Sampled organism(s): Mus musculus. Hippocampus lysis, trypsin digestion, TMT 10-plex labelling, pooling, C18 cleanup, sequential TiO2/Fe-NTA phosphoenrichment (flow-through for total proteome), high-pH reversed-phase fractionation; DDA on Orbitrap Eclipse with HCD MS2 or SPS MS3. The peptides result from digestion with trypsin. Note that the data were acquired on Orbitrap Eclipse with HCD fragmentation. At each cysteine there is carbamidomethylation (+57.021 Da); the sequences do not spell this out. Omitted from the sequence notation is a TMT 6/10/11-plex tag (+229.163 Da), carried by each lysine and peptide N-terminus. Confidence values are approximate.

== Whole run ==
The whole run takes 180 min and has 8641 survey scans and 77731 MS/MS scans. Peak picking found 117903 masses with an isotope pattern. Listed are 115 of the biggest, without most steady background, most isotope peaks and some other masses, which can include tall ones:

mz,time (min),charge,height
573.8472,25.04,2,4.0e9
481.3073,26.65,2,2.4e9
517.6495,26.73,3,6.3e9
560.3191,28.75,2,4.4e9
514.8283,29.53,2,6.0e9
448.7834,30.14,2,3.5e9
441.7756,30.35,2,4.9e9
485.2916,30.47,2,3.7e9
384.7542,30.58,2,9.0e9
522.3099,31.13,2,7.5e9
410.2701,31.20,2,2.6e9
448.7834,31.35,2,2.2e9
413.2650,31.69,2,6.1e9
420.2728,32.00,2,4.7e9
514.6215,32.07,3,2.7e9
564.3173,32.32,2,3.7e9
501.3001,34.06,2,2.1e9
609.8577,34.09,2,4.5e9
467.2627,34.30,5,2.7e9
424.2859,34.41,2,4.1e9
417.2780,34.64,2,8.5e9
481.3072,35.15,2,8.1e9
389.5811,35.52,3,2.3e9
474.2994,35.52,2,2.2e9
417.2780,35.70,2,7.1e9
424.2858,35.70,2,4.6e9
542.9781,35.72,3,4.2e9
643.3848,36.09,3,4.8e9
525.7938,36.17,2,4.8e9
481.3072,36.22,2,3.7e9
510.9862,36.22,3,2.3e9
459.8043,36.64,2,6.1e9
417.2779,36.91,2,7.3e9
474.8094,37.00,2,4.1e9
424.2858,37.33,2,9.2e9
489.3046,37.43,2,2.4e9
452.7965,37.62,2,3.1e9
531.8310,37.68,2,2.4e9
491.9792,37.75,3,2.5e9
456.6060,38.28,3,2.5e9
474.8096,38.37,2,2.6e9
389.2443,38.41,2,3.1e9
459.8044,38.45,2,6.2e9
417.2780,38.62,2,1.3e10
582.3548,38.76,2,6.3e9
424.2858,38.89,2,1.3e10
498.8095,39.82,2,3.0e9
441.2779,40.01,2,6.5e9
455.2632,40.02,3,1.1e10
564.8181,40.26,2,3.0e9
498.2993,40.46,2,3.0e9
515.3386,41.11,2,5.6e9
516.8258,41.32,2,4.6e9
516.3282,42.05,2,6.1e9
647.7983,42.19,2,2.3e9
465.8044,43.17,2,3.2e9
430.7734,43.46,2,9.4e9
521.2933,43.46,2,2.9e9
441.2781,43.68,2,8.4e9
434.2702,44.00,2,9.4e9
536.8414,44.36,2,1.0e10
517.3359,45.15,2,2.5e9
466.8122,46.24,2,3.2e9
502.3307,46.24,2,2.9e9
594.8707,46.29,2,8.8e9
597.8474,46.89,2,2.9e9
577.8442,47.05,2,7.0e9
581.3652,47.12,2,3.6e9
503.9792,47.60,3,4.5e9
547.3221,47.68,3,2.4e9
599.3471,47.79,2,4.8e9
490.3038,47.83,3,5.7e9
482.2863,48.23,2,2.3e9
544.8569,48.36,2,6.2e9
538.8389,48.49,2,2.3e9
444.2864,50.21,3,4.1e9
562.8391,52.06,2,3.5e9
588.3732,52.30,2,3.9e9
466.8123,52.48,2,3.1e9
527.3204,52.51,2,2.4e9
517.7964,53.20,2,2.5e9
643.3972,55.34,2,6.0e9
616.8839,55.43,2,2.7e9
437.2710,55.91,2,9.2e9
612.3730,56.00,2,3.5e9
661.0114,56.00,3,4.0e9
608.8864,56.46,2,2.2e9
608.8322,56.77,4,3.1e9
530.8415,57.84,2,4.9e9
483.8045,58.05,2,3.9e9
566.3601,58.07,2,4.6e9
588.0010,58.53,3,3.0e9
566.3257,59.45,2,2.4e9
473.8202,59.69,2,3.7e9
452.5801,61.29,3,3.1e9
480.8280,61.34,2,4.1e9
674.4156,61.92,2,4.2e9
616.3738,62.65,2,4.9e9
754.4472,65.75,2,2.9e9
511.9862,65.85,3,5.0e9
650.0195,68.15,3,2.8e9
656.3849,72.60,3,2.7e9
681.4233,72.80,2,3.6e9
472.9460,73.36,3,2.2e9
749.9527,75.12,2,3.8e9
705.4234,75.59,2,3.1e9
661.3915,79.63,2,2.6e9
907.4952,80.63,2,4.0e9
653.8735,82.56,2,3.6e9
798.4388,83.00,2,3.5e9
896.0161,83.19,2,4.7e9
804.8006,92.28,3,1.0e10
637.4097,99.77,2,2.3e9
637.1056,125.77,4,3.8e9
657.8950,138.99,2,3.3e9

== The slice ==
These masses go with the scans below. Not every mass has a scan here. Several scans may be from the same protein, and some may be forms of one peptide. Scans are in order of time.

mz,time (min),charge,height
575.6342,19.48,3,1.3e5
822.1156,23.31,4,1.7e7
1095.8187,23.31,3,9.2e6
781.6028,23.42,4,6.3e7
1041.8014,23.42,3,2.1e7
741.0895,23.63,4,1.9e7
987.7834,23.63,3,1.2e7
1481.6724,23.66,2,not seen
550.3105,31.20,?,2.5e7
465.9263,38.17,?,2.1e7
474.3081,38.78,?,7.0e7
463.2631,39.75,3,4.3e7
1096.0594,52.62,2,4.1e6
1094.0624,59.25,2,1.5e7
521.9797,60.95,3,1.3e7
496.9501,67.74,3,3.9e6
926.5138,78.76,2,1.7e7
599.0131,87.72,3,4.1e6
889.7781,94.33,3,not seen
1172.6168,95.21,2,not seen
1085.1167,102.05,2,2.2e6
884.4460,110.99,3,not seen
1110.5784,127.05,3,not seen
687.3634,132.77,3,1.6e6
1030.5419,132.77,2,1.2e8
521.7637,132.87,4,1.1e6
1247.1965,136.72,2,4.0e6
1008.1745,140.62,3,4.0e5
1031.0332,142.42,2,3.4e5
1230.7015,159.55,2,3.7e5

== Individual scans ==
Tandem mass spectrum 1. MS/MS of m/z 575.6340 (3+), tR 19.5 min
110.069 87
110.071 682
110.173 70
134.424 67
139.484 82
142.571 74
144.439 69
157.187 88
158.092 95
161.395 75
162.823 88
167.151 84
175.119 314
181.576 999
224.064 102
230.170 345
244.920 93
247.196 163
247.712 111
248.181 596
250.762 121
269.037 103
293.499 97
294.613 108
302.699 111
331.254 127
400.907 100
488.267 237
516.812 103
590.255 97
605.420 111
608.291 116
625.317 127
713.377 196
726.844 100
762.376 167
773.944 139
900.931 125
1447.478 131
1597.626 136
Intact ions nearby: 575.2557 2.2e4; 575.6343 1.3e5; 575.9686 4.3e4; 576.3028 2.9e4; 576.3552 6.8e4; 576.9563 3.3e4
Ranking: unassigned

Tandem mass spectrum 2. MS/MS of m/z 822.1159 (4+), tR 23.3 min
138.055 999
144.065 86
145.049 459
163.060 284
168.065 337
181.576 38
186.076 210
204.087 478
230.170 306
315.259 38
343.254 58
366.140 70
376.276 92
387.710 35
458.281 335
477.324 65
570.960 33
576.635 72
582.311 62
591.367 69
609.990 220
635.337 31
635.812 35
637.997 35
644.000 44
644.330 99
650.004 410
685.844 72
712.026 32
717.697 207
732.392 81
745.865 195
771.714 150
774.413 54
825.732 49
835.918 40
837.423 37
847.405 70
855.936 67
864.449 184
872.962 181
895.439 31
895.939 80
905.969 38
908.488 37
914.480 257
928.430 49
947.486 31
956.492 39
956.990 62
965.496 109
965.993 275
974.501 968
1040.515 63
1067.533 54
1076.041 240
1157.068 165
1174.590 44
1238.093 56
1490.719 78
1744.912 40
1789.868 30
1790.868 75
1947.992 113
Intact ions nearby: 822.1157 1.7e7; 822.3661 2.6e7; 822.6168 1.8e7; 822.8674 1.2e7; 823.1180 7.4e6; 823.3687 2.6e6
Ranking:
* LDCRHEN[+1540.5285]NTK: high, 90%
Fragment ions:
* 138.055 = oxonium HexNAc fragment
* 144.065 = oxonium HexNAc fragment
* 168.065 = oxonium HexNAc-2H2O
* 186.076 = oxonium HexNAc-H2O
* 204.087 = oxonium HexNAc
* 230.170 = cleaved tag
* 315.259 = a1
* 343.254 = b1
* 366.140 = oxonium HexHexNAc
* 376.276 = y1
* 387.710 = b4++
* 458.281 = b2
* 477.324 = y2
* 582.311 = Y0+++
* 591.367 = y3
* 635.812 = y8-NH3++
* 644.330 = y8++
* 650.004 = Y1+++
* 717.697 = Y2+++
* 771.714 = Y3+++
* 774.413 = b4
* 825.732 = Y4+++
* 872.962 = Y0++
* 974.501 = Y1++
* 1040.515 = b6
* 1076.041 = Y2++
* 1157.068 = Y3++
* 1238.093 = Y4++
* 1744.912 = Y0
* 1947.992 = Y1

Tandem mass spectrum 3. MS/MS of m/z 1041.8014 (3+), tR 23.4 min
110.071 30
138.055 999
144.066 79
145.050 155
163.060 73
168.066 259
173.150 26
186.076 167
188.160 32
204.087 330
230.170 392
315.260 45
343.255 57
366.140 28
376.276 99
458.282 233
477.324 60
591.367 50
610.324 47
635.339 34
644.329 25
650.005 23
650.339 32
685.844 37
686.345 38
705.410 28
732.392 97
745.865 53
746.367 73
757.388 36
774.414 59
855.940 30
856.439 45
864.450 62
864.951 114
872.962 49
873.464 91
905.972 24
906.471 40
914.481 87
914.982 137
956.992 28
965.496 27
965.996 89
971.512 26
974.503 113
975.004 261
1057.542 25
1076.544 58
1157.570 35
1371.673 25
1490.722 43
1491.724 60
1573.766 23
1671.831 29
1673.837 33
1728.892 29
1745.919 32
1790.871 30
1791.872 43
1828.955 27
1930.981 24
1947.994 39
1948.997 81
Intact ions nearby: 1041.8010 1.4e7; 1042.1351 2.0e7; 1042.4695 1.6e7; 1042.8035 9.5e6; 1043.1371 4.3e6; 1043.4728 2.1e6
Ranking:
* LDCRHEN[+1378.4757]NTK: high, 90%
Fragment ions:
* 110.071 = immonium H
* 138.055 = oxonium HexNAc fragment
* 144.066 = oxonium HexNAc fragment
* 168.066 = oxonium HexNAc-2H2O
* 186.076 = oxonium HexNAc-H2O
* 204.087 = oxonium HexNAc
* 230.170 = cleaved tag
* 315.260 = a1
* 343.255 = b1
* 366.140 = oxonium HexHexNAc
* 376.276 = y1
* 458.282 = b2
* 477.324 = y2
* 591.367 = y3
* 644.329 = y8++
* 650.005 = Y1+++
* 650.339 = Y1+++ iso1
* 705.410 = y4
* 757.388 = b4-NH3
* 774.414 = b4
* 872.962 = Y0++
* 873.464 = Y0++ iso1
* 971.512 = y6
* 974.503 = Y1++
* 1947.994 = Y1
* 1948.997 = Y1 iso1

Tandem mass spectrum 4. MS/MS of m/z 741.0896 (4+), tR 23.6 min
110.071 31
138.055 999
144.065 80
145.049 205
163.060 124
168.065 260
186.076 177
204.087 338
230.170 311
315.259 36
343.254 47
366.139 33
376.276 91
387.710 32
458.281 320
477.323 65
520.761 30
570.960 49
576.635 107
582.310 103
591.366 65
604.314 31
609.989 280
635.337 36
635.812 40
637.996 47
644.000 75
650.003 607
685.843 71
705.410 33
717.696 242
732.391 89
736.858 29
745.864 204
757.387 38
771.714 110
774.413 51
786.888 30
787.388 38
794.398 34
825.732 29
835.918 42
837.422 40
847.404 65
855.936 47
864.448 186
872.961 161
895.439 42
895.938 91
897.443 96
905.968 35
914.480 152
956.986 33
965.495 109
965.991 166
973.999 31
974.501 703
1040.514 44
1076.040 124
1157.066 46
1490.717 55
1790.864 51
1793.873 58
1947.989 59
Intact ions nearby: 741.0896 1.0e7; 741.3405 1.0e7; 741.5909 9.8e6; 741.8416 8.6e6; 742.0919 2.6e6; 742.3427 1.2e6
Ranking:
* LDCRHEN[+1216.4229]NTK: high, 90%
Fragment ions:
* 110.071 = immonium H
* 138.055 = oxonium HexNAc fragment
* 144.065 = oxonium HexNAc fragment
* 168.065 = oxonium HexNAc-2H2O
* 186.076 = oxonium HexNAc-H2O
* 204.087 = oxonium HexNAc
* 230.170 = cleaved tag
* 315.259 = a1
* 343.254 = b1
* 366.139 = oxonium HexHexNAc
* 376.276 = y1
* 387.710 = b4++
* 458.281 = b2
* 477.323 = y2
* 520.761 = b6++
* 582.310 = Y0+++
* 591.366 = y3
* 635.812 = y8-NH3++
* 650.003 = Y1+++
* 705.410 = y4
* 717.696 = Y2+++
* 757.387 = b4-NH3
* 771.714 = Y3+++
* 774.413 = b4
* 825.732 = Y4+++
* 872.961 = Y0++
* 974.501 = Y1++
* 1040.514 = b6
* 1076.040 = Y2++
* 1157.066 = Y3++
* 1947.989 = Y1

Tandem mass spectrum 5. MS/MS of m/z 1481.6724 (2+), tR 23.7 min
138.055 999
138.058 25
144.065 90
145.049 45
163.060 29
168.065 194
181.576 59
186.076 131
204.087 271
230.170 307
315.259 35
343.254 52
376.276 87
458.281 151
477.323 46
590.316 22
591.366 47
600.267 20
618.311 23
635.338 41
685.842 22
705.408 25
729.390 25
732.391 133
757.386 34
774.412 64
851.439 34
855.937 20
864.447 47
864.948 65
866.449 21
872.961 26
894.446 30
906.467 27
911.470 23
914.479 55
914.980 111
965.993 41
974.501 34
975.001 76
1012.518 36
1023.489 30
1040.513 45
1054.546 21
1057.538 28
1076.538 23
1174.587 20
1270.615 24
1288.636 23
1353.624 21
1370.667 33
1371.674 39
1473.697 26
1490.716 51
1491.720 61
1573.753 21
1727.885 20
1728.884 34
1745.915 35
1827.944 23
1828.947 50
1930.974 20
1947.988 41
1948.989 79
Ranking:
* LDCRHEN[+1216.4229]NTK selected as M+1: high, 90%
Fragment ions:
* 138.055 = oxonium HexNAc fragment
* 144.065 = oxonium HexNAc fragment
* 168.065 = oxonium HexNAc-2H2O
* 186.076 = oxonium HexNAc-H2O
* 204.087 = oxonium HexNAc
* 230.170 = cleaved tag
* 315.259 = a1
* 343.254 = b1
* 376.276 = y1
* 458.281 = b2
* 477.323 = y2
* 590.316 = a3
* 591.366 = y3
* 618.311 = b3
* 705.408 = y4
* 757.386 = b4-NH3
* 774.412 = b4
* 872.961 = Y0++
* 894.446 = b5-NH3
* 911.470 = b5
* 974.501 = Y1++
* 975.001 = Y1++ iso1
* 1012.518 = a6
* 1023.489 = b6-NH3
* 1040.513 = b6
* 1270.615 = y8-NH3
* 1947.988 = Y1
* 1948.989 = Y1 iso1

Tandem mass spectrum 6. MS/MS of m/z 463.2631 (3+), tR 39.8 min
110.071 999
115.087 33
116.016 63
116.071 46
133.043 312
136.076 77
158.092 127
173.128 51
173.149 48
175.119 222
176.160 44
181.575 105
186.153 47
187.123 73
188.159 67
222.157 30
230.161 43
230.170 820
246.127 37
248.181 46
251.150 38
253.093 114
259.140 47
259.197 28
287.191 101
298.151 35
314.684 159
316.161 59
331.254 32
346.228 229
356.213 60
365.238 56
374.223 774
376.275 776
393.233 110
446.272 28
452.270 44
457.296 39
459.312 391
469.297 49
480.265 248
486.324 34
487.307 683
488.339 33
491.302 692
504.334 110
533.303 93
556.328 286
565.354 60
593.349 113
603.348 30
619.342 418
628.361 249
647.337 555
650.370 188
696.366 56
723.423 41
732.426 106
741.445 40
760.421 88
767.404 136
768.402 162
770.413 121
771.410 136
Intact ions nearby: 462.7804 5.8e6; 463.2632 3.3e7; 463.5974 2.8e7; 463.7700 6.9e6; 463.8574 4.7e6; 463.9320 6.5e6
Ranking:
* GSICLHDK: very high, 99%
Fragment ions:
* 110.071 = immonium H
* 133.043 = immonium C(cam)
* 230.170 = cleaved tag
* 251.150 = LH internal
* 253.093 = HD internal
* 259.197 = a1
* 287.191 = b1
* 314.684 = y3++
* 346.228 = a2
* 356.213 = b2-H2O
* 374.223 = b2
* 376.275 = y1
* 459.312 = a3
* 469.297 = b3-H2O
* 487.307 = b3
* 491.302 = y2
* 619.342 = a4
* 628.361 = y3
* 647.337 = b4
* 732.426 = a5
* 741.445 = y4
* 760.421 = b5

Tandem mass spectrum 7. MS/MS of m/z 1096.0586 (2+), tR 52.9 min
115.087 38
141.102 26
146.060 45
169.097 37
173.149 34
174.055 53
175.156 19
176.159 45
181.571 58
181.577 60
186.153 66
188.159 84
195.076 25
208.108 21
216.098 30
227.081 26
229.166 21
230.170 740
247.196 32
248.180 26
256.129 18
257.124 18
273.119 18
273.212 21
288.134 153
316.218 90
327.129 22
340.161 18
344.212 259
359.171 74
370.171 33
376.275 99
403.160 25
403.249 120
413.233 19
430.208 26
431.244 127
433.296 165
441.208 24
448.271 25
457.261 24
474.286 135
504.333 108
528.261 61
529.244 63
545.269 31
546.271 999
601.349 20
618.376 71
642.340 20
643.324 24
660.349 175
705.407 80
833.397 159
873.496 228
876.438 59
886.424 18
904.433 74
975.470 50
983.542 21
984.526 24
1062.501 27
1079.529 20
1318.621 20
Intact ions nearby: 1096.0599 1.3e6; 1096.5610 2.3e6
Ranking:
* NSDPW[+3.9949]AASQQPASNAGK: high, 90%
Fragment ions:
* 141.102 = PA-CO internal
* 169.097 = PA internal
* 216.098 = SQ internal
* 230.170 = cleaved tag
* 256.129 = PAS internal
* 257.124 = QQ internal
* 273.119 = ASN internal
* 288.134 = PW[+3.9949] internal
* 316.218 = a1
* 344.212 = b1
* 359.171 = PW[+3.9949]A internal
* 370.171 = PASN internal
* 376.275 = y1
* 403.160 = DPW[+3.9949] internal
* 403.249 = a2
* 413.233 = b2-H2O
* 430.208 = PW[+3.9949]AA internal
* 431.244 = b2
* 433.296 = y2
* 441.208 = SQQP internal
* 504.333 = y3
* 528.261 = b3-H2O
* 529.244 = b3-NH3
* 546.271 = b3
* 601.349 = y4-NH3
* 618.376 = y4
* 643.324 = b4
* 705.407 = y5
* 833.397 = b5
* 873.496 = y7
* 876.438 = a6
* 886.424 = b6-H2O
* 904.433 = b6
* 975.470 = b7
* 983.542 = y8-H2O
* 984.526 = y8-NH3
* 1062.501 = b8
* 1318.621 = b10

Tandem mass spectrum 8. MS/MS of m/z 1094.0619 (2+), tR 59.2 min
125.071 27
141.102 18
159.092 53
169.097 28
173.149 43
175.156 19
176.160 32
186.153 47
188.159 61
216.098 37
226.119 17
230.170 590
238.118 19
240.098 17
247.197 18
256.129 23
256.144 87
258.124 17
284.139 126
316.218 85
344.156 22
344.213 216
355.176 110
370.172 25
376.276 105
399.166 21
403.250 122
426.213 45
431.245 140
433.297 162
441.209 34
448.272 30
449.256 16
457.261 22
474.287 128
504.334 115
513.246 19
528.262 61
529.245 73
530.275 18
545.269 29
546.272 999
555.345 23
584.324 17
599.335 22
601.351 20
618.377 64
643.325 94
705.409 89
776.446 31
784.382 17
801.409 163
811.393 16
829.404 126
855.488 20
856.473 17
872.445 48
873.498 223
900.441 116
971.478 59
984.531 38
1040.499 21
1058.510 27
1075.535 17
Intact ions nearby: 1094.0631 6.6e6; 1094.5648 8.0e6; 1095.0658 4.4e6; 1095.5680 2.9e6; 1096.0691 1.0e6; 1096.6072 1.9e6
Relative to scan 7, this peptide measures about 3.99 Da lighter. Recurring here: scan 7's b3, b4, y1, y2, y3, y4, y5 and y7. Shifted by that mass: scan 7's b5 to 829.404, b6 to 900.441, b7 to 971.478, b8 to 1058.510.
Ranking:
* NSDPWAASQQPASNAGK: very high, 99%
Fragment ions:
* 141.102 = PA-CO internal
* 159.092 = immonium W
* 169.097 = PA internal
* 216.098 = SQ internal
* 226.119 = QP internal
* 230.170 = cleaved tag
* 238.118 = PAS-H2O internal
* 256.129 = PAS internal
* 256.144 = PW-CO internal
* 258.124 = WA internal
* 284.139 = PW internal
* 316.218 = a1
* 344.156 = SQQ internal
* 344.213 = b1
* 355.176 = PWA internal
* 370.172 = PASN internal
* 376.276 = y1
* 399.166 = DPW internal
* 403.250 = a2
* 426.213 = PWAA internal
* 431.245 = b2
* 433.297 = y2
* 441.209 = SQQP internal
* 504.334 = y3
* 513.246 = PWAAS internal
* 528.262 = b3-H2O
* 529.245 = b3-NH3
* 546.272 = b3
* 601.351 = y4-NH3
* 618.377 = y4
* 643.325 = b4
* 705.409 = y5
* 776.446 = y6
* 801.409 = a5
* 811.393 = b5-H2O
* 829.404 = b5
* 855.488 = y7-H2O
* 856.473 = y7-NH3
* 872.445 = a6
* 873.498 = y7
* 900.441 = b6
* 971.478 = b7
* 984.531 = y8-NH3
* 1040.499 = b8-H2O
* 1058.510 = b8

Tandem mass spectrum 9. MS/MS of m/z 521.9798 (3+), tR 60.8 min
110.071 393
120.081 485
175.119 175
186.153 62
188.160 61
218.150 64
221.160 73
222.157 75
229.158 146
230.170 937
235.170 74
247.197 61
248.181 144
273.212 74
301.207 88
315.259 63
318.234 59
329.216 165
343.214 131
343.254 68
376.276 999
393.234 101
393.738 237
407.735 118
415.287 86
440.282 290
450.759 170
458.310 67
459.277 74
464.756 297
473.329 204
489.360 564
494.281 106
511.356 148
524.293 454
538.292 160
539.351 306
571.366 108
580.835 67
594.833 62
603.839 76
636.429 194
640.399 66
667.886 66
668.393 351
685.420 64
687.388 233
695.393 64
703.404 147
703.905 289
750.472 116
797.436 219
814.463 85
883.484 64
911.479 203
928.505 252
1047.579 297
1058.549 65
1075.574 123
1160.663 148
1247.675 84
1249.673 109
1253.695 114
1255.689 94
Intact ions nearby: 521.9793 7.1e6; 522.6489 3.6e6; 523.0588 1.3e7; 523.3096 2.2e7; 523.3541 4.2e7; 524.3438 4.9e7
Ranking:
* ARVEENFLK: very high, 99%
Fragment ions:
* 120.081 = immonium F
* 229.158 = b2++
* 230.170 = cleaved tag
* 273.212 = a1
* 301.207 = b1
* 343.214 = b4++
* 376.276 = y1
* 407.735 = b5++
* 440.282 = b2-NH3
* 464.756 = b6++
* 489.360 = y2
* 538.292 = b7++
* 539.351 = b3-NH3
* 594.833 = b8++
* 636.429 = y3
* 668.393 = b4-NH3
* 685.420 = b4
* 750.472 = y4
* 797.436 = b5-NH3
* 814.463 = b5
* 911.479 = b6-NH3
* 928.505 = b6
* 1047.579 = a7
* 1058.549 = b7-NH3
* 1075.574 = b7

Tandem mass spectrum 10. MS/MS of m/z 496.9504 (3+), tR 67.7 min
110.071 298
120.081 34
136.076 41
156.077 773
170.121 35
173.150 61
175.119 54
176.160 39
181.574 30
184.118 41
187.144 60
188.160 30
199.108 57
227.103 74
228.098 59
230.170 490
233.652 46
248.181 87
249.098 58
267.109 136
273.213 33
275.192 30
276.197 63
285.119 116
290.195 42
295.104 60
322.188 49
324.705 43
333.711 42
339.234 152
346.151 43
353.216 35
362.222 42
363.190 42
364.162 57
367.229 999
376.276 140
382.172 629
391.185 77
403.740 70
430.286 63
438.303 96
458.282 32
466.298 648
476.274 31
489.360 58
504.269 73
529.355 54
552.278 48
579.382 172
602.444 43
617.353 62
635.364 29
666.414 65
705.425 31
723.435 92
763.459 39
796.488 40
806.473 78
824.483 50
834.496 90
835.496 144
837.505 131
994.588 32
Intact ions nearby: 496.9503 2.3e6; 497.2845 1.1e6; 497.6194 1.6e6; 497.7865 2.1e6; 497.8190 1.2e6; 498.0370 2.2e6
Ranking:
* HVLSGTLGIPEH: very high, 99%
Fragment ions:
* 110.071 = immonium H
* 156.077 = y1
* 184.118 = b1++
* 199.108 = PE-CO internal
* 227.103 = PE internal
* 230.170 = cleaved tag
* 233.652 = b2++
* 267.109 = y2-H2O
* 285.119 = y2
* 290.195 = b3++
* 324.705 = b4-H2O++
* 333.711 = b4++
* 339.234 = a1
* 353.216 = b5-H2O++
* 362.222 = b5++
* 364.162 = y3-H2O
* 367.229 = b1
* 382.172 = y3
* 403.740 = b6-H2O++
* 438.303 = a2
* 466.298 = b2
* 552.278 = y5
* 579.382 = b3
* 666.414 = b4
* 705.425 = b5-H2O
* 723.435 = b5
* 796.488 = a6
* 806.473 = b6-H2O
* 824.483 = b6
* 994.588 = b8

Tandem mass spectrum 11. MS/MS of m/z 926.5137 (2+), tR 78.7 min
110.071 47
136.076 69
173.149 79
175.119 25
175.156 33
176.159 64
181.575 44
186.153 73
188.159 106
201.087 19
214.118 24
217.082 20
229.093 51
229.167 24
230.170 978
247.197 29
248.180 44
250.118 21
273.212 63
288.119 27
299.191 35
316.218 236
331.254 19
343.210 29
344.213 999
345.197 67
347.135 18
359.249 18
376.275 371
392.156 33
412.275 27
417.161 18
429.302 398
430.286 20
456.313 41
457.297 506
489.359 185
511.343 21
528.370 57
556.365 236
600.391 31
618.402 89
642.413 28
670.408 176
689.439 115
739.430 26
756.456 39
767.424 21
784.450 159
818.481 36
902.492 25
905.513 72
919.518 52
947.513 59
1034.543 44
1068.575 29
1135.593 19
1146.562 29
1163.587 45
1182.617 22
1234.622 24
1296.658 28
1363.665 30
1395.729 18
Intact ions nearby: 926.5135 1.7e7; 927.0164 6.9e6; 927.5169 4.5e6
Ranking:
* NIVNNYSEAEIK: very high, 99%
Fragment ions:
* 136.076 = immonium Y
* 201.087 = EA internal
* 214.118 = VN internal
* 217.082 = SE internal
* 229.093 = NN internal
* 230.170 = cleaved tag
* 288.119 = SEA internal
* 316.218 = a1
* 344.213 = b1
* 359.249 = y1-NH3
* 376.275 = y1
* 392.156 = NNY internal
* 417.161 = SEAE internal
* 429.302 = a2
* 457.297 = b2
* 489.359 = y2
* 528.370 = a3
* 556.365 = b3
* 600.391 = y3-H2O
* 618.402 = y3
* 642.413 = a4
* 670.408 = b4
* 689.439 = y4
* 756.456 = a5
* 767.424 = b5-NH3
* 784.450 = b5
* 818.481 = y5
* 905.513 = y6
* 919.518 = a6
* 947.513 = b6
* 1034.543 = b7
* 1068.575 = y7
* 1135.593 = a8
* 1146.562 = b8-NH3
* 1163.587 = b8
* 1182.617 = y8
* 1234.622 = b9
* 1296.658 = y9
* 1363.665 = b10
* 1395.729 = y10

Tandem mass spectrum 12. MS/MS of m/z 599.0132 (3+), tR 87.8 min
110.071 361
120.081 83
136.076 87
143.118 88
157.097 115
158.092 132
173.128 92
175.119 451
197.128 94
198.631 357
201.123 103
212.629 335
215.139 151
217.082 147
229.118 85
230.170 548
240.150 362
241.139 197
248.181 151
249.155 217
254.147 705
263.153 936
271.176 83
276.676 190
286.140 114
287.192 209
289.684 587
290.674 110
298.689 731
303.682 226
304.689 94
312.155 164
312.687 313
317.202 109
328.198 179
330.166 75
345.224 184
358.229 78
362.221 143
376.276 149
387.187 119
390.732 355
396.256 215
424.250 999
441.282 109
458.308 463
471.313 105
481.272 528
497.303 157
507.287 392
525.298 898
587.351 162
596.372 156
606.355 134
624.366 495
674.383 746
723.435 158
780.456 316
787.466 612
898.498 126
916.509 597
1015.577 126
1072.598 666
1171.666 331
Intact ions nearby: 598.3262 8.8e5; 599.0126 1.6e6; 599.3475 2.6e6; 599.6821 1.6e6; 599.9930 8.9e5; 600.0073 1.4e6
Ranking:
* GHTVVGVEISEIGIR: very high, 99%
Fragment ions:
* 110.071 = immonium H
* 157.097 = VG internal
* 158.092 = y1-NH3
* 173.128 = TV-CO internal
* 175.119 = y1
* 201.123 = TV internal
* 212.629 = b2++
* 217.082 = SE internal
* 229.118 = VE internal
* 230.170 = cleaved tag
* 254.147 = b3-H2O++
* 263.153 = b3++
* 271.176 = y2-NH3
* 286.140 = GVE internal
* 287.192 = b1
* 303.682 = b4-H2O++
* 312.155 = EIS-H2O internal
* 312.687 = b4++
* 328.198 = y3-NH3
* 330.166 = EIS internal
* 345.224 = y3
* 362.221 = b5++
* 387.187 = SEIG internal
* 390.732 = b6++
* 396.256 = a2
* 424.250 = b2
* 441.282 = y4-NH3
* 458.308 = y4
* 497.303 = a3
* 507.287 = b3-H2O
* 525.298 = b3
* 587.351 = y5
* 596.372 = a4
* 606.355 = b4-H2O
* 624.366 = b4
* 674.383 = y6
* 723.435 = b5
* 780.456 = b6
* 787.466 = y7
* 898.498 = y8-H2O
* 916.509 = y8
* 1015.577 = y9
* 1072.598 = y10
* 1171.666 = y11

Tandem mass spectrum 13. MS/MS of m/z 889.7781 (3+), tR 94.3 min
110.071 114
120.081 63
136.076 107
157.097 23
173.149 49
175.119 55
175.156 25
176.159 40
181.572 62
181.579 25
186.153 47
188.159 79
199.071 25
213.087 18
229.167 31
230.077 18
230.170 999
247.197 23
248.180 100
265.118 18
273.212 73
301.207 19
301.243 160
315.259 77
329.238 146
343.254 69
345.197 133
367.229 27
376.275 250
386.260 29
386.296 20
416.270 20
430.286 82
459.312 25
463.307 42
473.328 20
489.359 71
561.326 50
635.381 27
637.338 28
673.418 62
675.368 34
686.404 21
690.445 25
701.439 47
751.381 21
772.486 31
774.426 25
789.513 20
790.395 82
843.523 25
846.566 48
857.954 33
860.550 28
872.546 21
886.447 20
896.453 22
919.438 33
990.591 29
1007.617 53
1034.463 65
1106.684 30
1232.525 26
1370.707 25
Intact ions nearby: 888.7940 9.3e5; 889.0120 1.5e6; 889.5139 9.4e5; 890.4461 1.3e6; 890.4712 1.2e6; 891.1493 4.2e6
Ranking:
* VTMNDEDM[+15.9949]DTYVFAVGTRK selected as M+1: very high, 99%
Fragment ions:
* 120.081 = immonium F
* 136.076 = immonium Y
* 230.170 = cleaved tag
* 301.243 = a1
* 329.238 = b1
* 376.275 = y1
* 430.286 = b2
* 561.326 = b3
* 635.381 = y9++
* 673.418 = y4-NH3
* 675.368 = b4
* 690.445 = y4
* 772.486 = y5-NH3
* 789.513 = y5
* 790.395 = b5
* 843.523 = y6-NH3
* 860.550 = y6
* 919.438 = b6
* 990.591 = y7-NH3
* 1007.617 = y7
* 1034.463 = b7
* 1106.684 = y8
* 1232.525 = b9-CH4SO

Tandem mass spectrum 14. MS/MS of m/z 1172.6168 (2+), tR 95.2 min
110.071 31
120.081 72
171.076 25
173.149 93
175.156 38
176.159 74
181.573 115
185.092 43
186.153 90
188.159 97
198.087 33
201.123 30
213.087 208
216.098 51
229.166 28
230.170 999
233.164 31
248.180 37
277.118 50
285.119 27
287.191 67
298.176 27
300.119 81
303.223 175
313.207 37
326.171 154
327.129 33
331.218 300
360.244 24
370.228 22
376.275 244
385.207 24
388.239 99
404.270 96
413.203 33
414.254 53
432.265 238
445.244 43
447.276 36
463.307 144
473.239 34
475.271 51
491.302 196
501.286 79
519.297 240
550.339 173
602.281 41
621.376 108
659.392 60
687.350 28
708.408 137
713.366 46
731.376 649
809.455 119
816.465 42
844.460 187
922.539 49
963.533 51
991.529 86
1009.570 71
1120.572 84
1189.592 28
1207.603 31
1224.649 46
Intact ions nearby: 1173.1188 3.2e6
Ranking:
* TTSPDLFESQSLTSASSK: very high, 99%
Fragment ions:
* 120.081 = immonium F
* 185.092 = SP internal
* 198.087 = SQ-H2O internal
* 201.123 = SL internal
* 213.087 = PD internal
* 216.098 = SQ internal
* 230.170 = cleaved tag
* 277.118 = FE internal
* 300.119 = SPD internal
* 303.223 = a1
* 326.171 = PDL internal
* 331.218 = b1
* 376.275 = y1
* 404.270 = a2
* 413.203 = SPDL internal
* 414.254 = b2-H2O
* 432.265 = b2
* 463.307 = y2
* 473.239 = PDLF internal
* 491.302 = a3
* 501.286 = b3-H2O
* 519.297 = b3
* 550.339 = y3
* 602.281 = PDLFE internal
* 621.376 = y4
* 708.408 = y5
* 713.366 = b5-H2O
* 731.376 = b5
* 809.455 = y6
* 816.465 = a6
* 844.460 = b6
* 922.539 = y7
* 963.533 = a7
* 991.529 = b7
* 1009.570 = y8
* 1120.572 = b8
* 1189.592 = b9-H2O
* 1207.603 = b9

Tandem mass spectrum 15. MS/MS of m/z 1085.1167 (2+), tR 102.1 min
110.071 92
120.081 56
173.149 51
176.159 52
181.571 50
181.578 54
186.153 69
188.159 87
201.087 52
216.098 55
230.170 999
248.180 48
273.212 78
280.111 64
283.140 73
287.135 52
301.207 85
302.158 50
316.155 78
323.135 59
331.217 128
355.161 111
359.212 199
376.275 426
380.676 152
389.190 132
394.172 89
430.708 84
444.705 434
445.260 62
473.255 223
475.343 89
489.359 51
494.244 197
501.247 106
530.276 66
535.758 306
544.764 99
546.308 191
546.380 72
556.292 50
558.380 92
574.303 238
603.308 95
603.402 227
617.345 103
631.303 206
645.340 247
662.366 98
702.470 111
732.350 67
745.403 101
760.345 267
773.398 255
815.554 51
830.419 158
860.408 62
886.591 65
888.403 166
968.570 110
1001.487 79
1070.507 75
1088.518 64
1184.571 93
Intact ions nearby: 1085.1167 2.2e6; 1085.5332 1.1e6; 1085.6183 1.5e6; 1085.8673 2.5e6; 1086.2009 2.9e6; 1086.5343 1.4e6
Ranking:
* ENTAQGPGAEVALVGGLK: very high, 99%
Fragment ions:
* 230.170 = cleaved tag
* 283.140 = QGP internal
* 287.135 = NTA internal
* 331.217 = a1
* 355.161 = PGAE internal
* 359.212 = b1
* 376.275 = y1
* 445.260 = a2
* 473.255 = b2
* 489.359 = y2
* 546.308 = a3
* 546.380 = y3
* 556.292 = b3-H2O
* 574.303 = b3
* 603.402 = y4
* 617.345 = a4
* 645.340 = b4
* 702.470 = y5
* 745.403 = a5
* 773.398 = b5
* 815.554 = y6
* 830.419 = b6
* 886.591 = y7
* 1184.571 = b10

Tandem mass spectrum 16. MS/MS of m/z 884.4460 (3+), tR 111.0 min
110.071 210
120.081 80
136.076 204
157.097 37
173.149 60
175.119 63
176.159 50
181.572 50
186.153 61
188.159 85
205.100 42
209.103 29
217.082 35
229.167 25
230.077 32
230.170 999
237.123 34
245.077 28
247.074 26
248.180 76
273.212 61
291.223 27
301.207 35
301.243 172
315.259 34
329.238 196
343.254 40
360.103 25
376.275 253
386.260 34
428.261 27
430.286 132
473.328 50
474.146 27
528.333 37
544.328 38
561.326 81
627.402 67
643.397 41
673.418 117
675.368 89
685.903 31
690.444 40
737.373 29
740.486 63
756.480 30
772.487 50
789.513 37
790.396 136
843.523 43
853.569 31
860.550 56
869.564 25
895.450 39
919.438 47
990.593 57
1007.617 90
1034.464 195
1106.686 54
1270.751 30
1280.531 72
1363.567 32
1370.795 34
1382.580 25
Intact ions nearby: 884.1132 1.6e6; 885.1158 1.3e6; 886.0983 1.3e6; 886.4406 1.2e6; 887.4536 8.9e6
Ranking:
* VTMNDEDMDTYVFAVGTRK selected as M+1: very high, 99%
Fragment ions:
* 120.081 = immonium F
* 136.076 = immonium Y
* 157.097 = VG internal
* 217.082 = DT internal
* 230.077 = ND internal
* 230.170 = cleaved tag
* 245.077 = DE internal
* 247.074 = DM internal
* 301.243 = a1
* 329.238 = b1
* 360.103 = DED internal
* 376.275 = y1
* 430.286 = b2
* 474.146 = NDED internal
* 561.326 = b3
* 673.418 = y4-NH3
* 675.368 = b4
* 685.903 = y10++
* 690.444 = y4
* 772.487 = y5-NH3
* 789.513 = y5
* 790.396 = b5
* 843.523 = y6-NH3
* 860.550 = y6
* 919.438 = b6
* 990.593 = y7-NH3
* 1007.617 = y7
* 1034.464 = b7
* 1106.686 = y8
* 1280.531 = b9
* 1363.567 = b10-H2O
* 1370.795 = y10

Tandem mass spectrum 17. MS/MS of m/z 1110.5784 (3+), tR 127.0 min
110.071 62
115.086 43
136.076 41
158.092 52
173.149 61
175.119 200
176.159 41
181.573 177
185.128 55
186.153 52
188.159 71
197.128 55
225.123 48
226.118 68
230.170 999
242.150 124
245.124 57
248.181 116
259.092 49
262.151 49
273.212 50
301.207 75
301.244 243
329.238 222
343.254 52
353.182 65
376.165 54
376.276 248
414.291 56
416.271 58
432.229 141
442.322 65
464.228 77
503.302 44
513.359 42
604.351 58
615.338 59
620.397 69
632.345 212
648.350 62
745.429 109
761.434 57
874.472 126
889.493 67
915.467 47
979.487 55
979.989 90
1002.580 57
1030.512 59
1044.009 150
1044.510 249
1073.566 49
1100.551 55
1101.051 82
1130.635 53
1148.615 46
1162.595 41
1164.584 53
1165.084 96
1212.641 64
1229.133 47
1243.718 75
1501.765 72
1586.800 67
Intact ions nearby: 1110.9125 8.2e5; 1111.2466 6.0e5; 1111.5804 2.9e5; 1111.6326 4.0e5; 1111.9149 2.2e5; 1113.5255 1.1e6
Ranking:
* VSSELEQARPQTSGEEELQLQLALAMSR: very high, 99%
Fragment ions:
* 158.092 = y1-NH3
* 175.119 = y1
* 230.170 = cleaved tag
* 245.124 = y2-NH3
* 262.151 = y2
* 301.244 = a1
* 329.238 = b1
* 376.165 = y3-NH3
* 416.271 = b2
* 464.228 = y4
* 503.302 = b3
* 604.351 = a4
* 615.338 = b9++
* 632.345 = b4
* 648.350 = y6
* 745.429 = b5
* 761.434 = y7
* 874.472 = b6
* 889.493 = y8
* 979.487 = b16++
* 979.989 = b16++ iso1
* 1002.580 = y9
* 1044.009 = b17++
* 1044.510 = b17++ iso1
* 1073.566 = b8
* 1100.551 = b18++
* 1101.051 = b18++ iso1
* 1130.635 = y10
* 1164.584 = b19++
* 1165.084 = b19++ iso1
* 1212.641 = b9-NH3
* 1243.718 = y11

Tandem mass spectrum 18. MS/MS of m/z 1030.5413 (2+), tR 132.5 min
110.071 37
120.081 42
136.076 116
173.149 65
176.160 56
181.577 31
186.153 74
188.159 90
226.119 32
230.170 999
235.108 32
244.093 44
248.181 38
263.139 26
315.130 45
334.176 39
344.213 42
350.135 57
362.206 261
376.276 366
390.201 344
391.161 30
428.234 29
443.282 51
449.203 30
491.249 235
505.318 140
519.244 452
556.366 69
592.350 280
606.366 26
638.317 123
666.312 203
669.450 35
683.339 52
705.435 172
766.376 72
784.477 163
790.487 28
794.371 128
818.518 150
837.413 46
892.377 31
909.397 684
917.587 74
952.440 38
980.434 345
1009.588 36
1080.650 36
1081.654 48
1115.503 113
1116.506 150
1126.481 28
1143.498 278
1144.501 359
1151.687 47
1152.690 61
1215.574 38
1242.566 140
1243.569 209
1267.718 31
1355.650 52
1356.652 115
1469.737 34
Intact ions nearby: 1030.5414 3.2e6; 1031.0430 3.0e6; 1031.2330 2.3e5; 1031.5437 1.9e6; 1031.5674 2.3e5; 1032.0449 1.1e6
Ranking:
* CEFQDAYVLLSEK: very high, 99%
Fragment ions:
* 120.081 = immonium F
* 136.076 = immonium Y
* 230.170 = cleaved tag
* 235.108 = AY internal
* 244.093 = QD internal
* 263.139 = YV internal
* 315.130 = QDA internal
* 334.176 = AYV internal
* 350.135 = DAY internal
* 362.206 = a1
* 376.276 = y1
* 390.201 = b1
* 391.161 = FQD internal
* 449.203 = DAYV internal
* 491.249 = a2
* 505.318 = y2
* 519.244 = b2
* 592.350 = y3
* 638.317 = a3
* 666.312 = b3
* 705.435 = y4
* 766.376 = a4
* 794.371 = b4
* 818.518 = y5
* 892.377 = b5-NH3
* 909.397 = b5
* 917.587 = y6
* 952.440 = a6
* 980.434 = b6
* 1080.650 = y7
* 1081.654 = y7 iso1
* 1115.503 = a7
* 1116.506 = a7 iso1
* 1126.481 = b7-NH3
* 1143.498 = b7
* 1144.501 = b7 iso1
* 1151.687 = y8
* 1152.690 = y8 iso1
* 1242.566 = b8
* 1243.569 = b8 iso1
* 1355.650 = b9

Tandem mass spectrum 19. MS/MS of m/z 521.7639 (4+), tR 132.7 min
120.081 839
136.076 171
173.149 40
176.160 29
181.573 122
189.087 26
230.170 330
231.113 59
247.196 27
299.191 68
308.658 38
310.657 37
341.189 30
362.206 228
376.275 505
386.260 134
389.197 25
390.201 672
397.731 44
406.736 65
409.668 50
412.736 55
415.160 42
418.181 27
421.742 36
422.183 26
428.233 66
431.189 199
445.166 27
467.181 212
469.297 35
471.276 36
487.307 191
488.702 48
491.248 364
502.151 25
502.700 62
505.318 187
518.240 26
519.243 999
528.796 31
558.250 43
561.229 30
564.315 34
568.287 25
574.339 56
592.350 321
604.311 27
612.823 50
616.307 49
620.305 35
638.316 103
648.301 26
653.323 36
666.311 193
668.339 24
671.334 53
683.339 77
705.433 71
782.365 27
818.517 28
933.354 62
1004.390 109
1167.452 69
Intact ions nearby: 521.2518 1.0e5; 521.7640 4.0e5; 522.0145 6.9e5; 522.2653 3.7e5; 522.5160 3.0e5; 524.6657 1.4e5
Relative to scan 18, this peptide measures about 23.96 Da heavier. Shared peaks include scan 18's b1, b2, b3, y1, y2, y3, y4 and y5. Shifted by that mass: that scan's b5 to 933.354, b6 to 1004.390, b7 to 1167.452.
Ranking:
* CEFQDAYVLLSEK with an aluminium ion in place of three protons (+23.958 Da); the site is not settled: high, 90%
Fragment ions:
* 120.081 = immonium F
* 136.076 = immonium Y
* 230.170 = cleaved tag
* 362.206 = a1
* 376.275 = y1
* 390.201 = b1
* 487.307 = y2-H2O
* 491.248 = a2
* 502.151 = QD[+23.9581]AY internal
* 505.318 = y2
* 519.243 = b2
* 574.339 = y3-H2O
* 592.350 = y3
* 638.316 = a3
* 648.301 = b3-H2O
* 666.311 = b3
* 705.433 = y4
* 818.517 = y5
* 933.354 = b5
* 1004.390 = b6
* 1167.452 = b7

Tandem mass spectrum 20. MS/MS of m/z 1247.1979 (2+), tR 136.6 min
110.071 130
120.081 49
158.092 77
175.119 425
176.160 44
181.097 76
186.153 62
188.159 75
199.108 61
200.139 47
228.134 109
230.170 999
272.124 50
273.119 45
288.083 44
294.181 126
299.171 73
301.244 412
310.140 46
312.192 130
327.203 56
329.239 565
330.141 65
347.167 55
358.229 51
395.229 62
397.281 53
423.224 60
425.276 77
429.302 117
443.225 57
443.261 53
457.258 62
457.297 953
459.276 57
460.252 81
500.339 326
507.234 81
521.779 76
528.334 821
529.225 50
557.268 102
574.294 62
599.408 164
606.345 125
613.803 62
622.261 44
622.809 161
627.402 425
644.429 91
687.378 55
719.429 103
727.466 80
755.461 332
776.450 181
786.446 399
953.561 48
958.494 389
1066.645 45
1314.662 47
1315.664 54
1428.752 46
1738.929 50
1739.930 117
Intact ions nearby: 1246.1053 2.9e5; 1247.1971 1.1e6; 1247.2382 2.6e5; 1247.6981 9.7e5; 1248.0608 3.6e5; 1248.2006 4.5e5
Ranking:
* VQAVQPTLILQDGDVINLGDR: very high, 99%
Fragment ions:
* 158.092 = y1-NH3
* 175.119 = y1
* 181.097 = PT-H2O internal
* 199.108 = PT internal
* 200.139 = VQ-CO internal
* 228.134 = VQ internal
* 230.170 = cleaved tag
* 272.124 = GDV internal
* 273.119 = y2-NH3
* 288.083 = DGD internal
* 294.181 = PTL-H2O internal
* 299.171 = QAV internal
* 301.244 = a1
* 312.192 = PTL internal
* 327.203 = VIN internal
* 329.239 = b1
* 330.141 = y3-NH3
* 347.167 = y3
* 425.276 = PTLI internal
* 429.302 = a2
* 443.225 = y4-NH3
* 457.297 = b2
* 460.252 = y4
* 500.339 = a3
* 528.334 = b3
* 557.268 = y5-NH3
* 574.294 = y5
* 599.408 = a4
* 627.402 = b4
* 687.378 = y6
* 727.466 = a5
* 755.461 = b5
* 786.446 = y7
* 953.561 = b7
* 958.494 = y9
* 1066.645 = b8
* 1314.662 = y12
* 1315.664 = y12 iso1
* 1738.929 = y16

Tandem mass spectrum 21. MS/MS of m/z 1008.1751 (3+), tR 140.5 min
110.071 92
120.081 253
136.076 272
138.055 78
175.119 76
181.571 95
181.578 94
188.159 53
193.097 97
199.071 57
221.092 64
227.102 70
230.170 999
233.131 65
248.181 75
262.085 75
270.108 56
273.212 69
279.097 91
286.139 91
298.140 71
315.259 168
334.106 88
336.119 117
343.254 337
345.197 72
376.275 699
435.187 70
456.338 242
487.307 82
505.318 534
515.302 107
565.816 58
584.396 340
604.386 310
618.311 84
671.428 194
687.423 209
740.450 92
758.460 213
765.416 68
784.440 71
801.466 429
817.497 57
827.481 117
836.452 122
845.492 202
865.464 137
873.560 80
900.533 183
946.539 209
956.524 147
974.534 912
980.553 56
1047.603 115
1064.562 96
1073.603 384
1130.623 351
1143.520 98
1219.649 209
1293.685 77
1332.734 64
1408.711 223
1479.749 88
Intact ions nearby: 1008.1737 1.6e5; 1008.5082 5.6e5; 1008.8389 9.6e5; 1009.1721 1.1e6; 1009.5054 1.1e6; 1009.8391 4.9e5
Ranking:
* ILQSSSEVGYDAM[+15.9949]LGDFVNM[+15.9949]VEK: very high, 99%
Fragment ions:
* 120.081 = immonium F
* 136.076 = immonium Y
* 193.097 = GY-CO internal
* 221.092 = GY internal
* 230.170 = cleaved tag
* 262.085 = NM[+15.9949] internal
* 279.097 = YD internal
* 286.139 = EVG internal
* 315.259 = a1
* 334.106 = DAM[+15.9949] internal
* 336.119 = GYD internal
* 343.254 = b1
* 376.275 = y1
* 435.187 = VGYD internal
* 456.338 = b2
* 487.307 = y2-H2O
* 505.318 = y2
* 584.396 = b3
* 604.386 = y3
* 671.428 = b4
* 687.423 = y4-CH4SO
* 740.450 = b5-H2O
* 758.460 = b5
* 801.466 = y5-CH4SO
* 817.497 = a6
* 827.481 = b6-H2O
* 845.492 = b6
* 865.464 = y5
* 900.533 = y6-CH4SO
* 946.539 = a7
* 956.524 = b7-H2O
* 974.534 = b7
* 1047.603 = y7-CH4SO
* 1073.603 = b8
* 1130.623 = b9
* 1219.649 = y9-CH4SO
* 1293.685 = b10
* 1332.734 = y10-CH4SO
* 1408.711 = b11
* 1479.749 = b12

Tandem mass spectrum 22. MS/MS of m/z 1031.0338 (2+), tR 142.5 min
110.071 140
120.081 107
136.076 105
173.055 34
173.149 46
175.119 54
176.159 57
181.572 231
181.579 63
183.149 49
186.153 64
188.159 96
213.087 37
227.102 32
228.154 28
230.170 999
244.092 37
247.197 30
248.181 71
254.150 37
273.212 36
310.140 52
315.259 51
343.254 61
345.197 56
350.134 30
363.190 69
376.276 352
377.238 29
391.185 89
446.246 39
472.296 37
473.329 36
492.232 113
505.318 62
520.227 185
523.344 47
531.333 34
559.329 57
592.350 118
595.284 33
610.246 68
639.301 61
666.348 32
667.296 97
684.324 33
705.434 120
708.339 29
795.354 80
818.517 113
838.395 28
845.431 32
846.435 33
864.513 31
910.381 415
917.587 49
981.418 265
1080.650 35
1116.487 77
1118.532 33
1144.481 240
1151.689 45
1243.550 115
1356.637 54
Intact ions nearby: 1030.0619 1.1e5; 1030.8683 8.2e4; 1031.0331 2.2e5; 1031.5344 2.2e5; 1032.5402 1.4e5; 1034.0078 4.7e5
Ranking: no peptide assigned

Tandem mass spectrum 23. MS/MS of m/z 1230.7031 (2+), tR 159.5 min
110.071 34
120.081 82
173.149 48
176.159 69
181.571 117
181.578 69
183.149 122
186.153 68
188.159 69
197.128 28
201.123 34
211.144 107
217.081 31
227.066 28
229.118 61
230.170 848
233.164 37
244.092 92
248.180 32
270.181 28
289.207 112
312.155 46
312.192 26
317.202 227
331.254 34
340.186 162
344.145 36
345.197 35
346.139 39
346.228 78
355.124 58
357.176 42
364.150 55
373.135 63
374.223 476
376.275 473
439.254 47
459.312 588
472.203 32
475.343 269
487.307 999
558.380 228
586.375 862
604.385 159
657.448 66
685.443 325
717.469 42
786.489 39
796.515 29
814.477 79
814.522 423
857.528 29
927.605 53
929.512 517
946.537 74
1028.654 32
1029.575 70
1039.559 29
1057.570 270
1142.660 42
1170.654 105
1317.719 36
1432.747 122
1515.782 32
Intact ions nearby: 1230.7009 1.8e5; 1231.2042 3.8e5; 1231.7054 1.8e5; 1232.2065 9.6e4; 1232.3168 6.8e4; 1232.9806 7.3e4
Ranking:
* SGLVVEDQLFDTLPLEVK: very high, 99%
Fragment ions:
* 120.081 = immonium F
* 183.149 = LP-CO internal
* 201.123 = VE-CO internal
* 211.144 = LP internal
* 217.081 = DT internal
* 229.118 = VE internal
* 230.170 = cleaved tag
* 244.092 = DQ internal
* 270.181 = GLV internal
* 289.207 = a1
* 312.192 = TLP internal
* 317.202 = b1
* 340.186 = PLE internal
* 344.145 = VED internal
* 346.139 = FDT-H2O internal
* 346.228 = a2
* 355.124 = EDQ-H2O internal
* 357.176 = DQL internal
* 364.150 = FDT internal
* 373.135 = EDQ internal
* 374.223 = b2
* 376.275 = y1
* 439.254 = PLEV internal
* 459.312 = a3
* 472.203 = VEDQ internal
* 475.343 = y2
* 487.307 = b3
* 558.380 = a4
* 586.375 = b4
* 604.385 = y3
* 657.448 = a5
* 685.443 = b5
* 717.469 = y4
* 796.515 = y5-H2O
* 814.522 = y5
* 927.605 = y6
* 929.512 = b7
* 1028.654 = y7
* 1029.575 = a8
* 1039.559 = b8-H2O
* 1057.570 = b8
* 1142.660 = a9
* 1170.654 = b9
* 1317.719 = b10
* 1432.747 = b11
* 1515.782 = b12-H2O

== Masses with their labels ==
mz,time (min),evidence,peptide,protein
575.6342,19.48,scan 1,unknown,-
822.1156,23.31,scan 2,LDCRHEN[+1540.5285]NTK,Thy1
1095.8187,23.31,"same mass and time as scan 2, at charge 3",LDCRHEN[+1540.5285]NTK,Thy1
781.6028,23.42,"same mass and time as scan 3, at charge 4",LDCRHEN[+1378.4757]NTK,Thy1
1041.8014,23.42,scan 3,LDCRHEN[+1378.4757]NTK,Thy1
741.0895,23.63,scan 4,LDCRHEN[+1216.4229]NTK,Thy1
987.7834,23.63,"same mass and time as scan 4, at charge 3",LDCRHEN[+1216.4229]NTK,Thy1
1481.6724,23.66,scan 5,LDCRHEN[+1216.4229]NTK selected as M+1,Thy1
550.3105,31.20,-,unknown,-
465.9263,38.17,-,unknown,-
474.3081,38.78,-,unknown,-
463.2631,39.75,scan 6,GSICLHDK,Mblac2
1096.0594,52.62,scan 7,NSDPW[+3.9949]AASQQPASNAGK,Epn2
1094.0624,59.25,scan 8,NSDPWAASQQPASNAGK,Epn2
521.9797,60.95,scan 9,ARVEENFLK,Ccdc47
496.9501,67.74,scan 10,HVLSGTLGIPEH,Thy1
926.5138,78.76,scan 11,NIVNNYSEAEIK,Epn2
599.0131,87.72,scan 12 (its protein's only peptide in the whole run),GHTVVGVEISEIGIR,Tpmt (rests on one peptide)
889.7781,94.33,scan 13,VTMNDEDM[+15.9949]DTYVFAVGTRK selected as M+1,Ccdc47
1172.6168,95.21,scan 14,TTSPDLFESQSLTSASSK,Epn2
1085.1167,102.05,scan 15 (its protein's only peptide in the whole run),ENTAQGPGAEVALVGGLK,Angel2 (rests on one peptide)
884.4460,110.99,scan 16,VTMNDEDMDTYVFAVGTRK selected as M+1,Ccdc47
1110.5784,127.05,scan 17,VSSELEQARPQTSGEEELQLQLALAMSR,Epn2
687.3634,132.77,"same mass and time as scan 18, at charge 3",CEFQDAYVLLSEK,Hspd1
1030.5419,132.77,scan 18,CEFQDAYVLLSEK,Hspd1
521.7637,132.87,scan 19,"CEFQDAYVLLSEK plus an aluminium ion in place of three protons (+23.958 Da), site not determined",Hspd1
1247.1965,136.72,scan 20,VQAVQPTLILQDGDVINLGDR,Mblac2
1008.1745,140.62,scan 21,ILQSSSEVGYDAM[+15.9949]LGDFVNM[+15.9949]VEK,Hspd1
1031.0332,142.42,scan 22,unknown,-
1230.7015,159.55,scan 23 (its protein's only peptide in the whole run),SGLVVEDQLFDTLPLEVK,Lrrc8d (rests on one peptide)

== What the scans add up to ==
- Scans 2, 3, 4, 5 and 10: 2 peptides of Thy-1 membrane glycoprotein (Thy1, P01831). These scans cover residues 36-45 and 62-73 of its 162 residues.
- Scans 6 and 20: 2 peptides of Acyl-coenzyme A thioesterase MBLAC2 (Mblac2, Q8BL86). These scans cover residues 140-160 and 173-180 of its 279 residues.
- Scans 7, 8, 11, 14 and 17: 4 peptides of Epsin-2 (Epn2, Q8CHU3). These scans cover residues 12-23, 204-231, 368-384 and 441-458 of its 595 residues.
- Scans 9, 13 and 16: 2 peptides of PAT complex subunit CCDC47 (Ccdc47, Q9D024). These scans cover residues 249-267 and 411-419 of its 483 residues.
- Scans 18, 19 and 21: 2 peptides of 60 kDa heat shock protein, mitochondrial (Hspd1, P63038). These scans cover residues 237-249 and 494-516 of its 573 residues.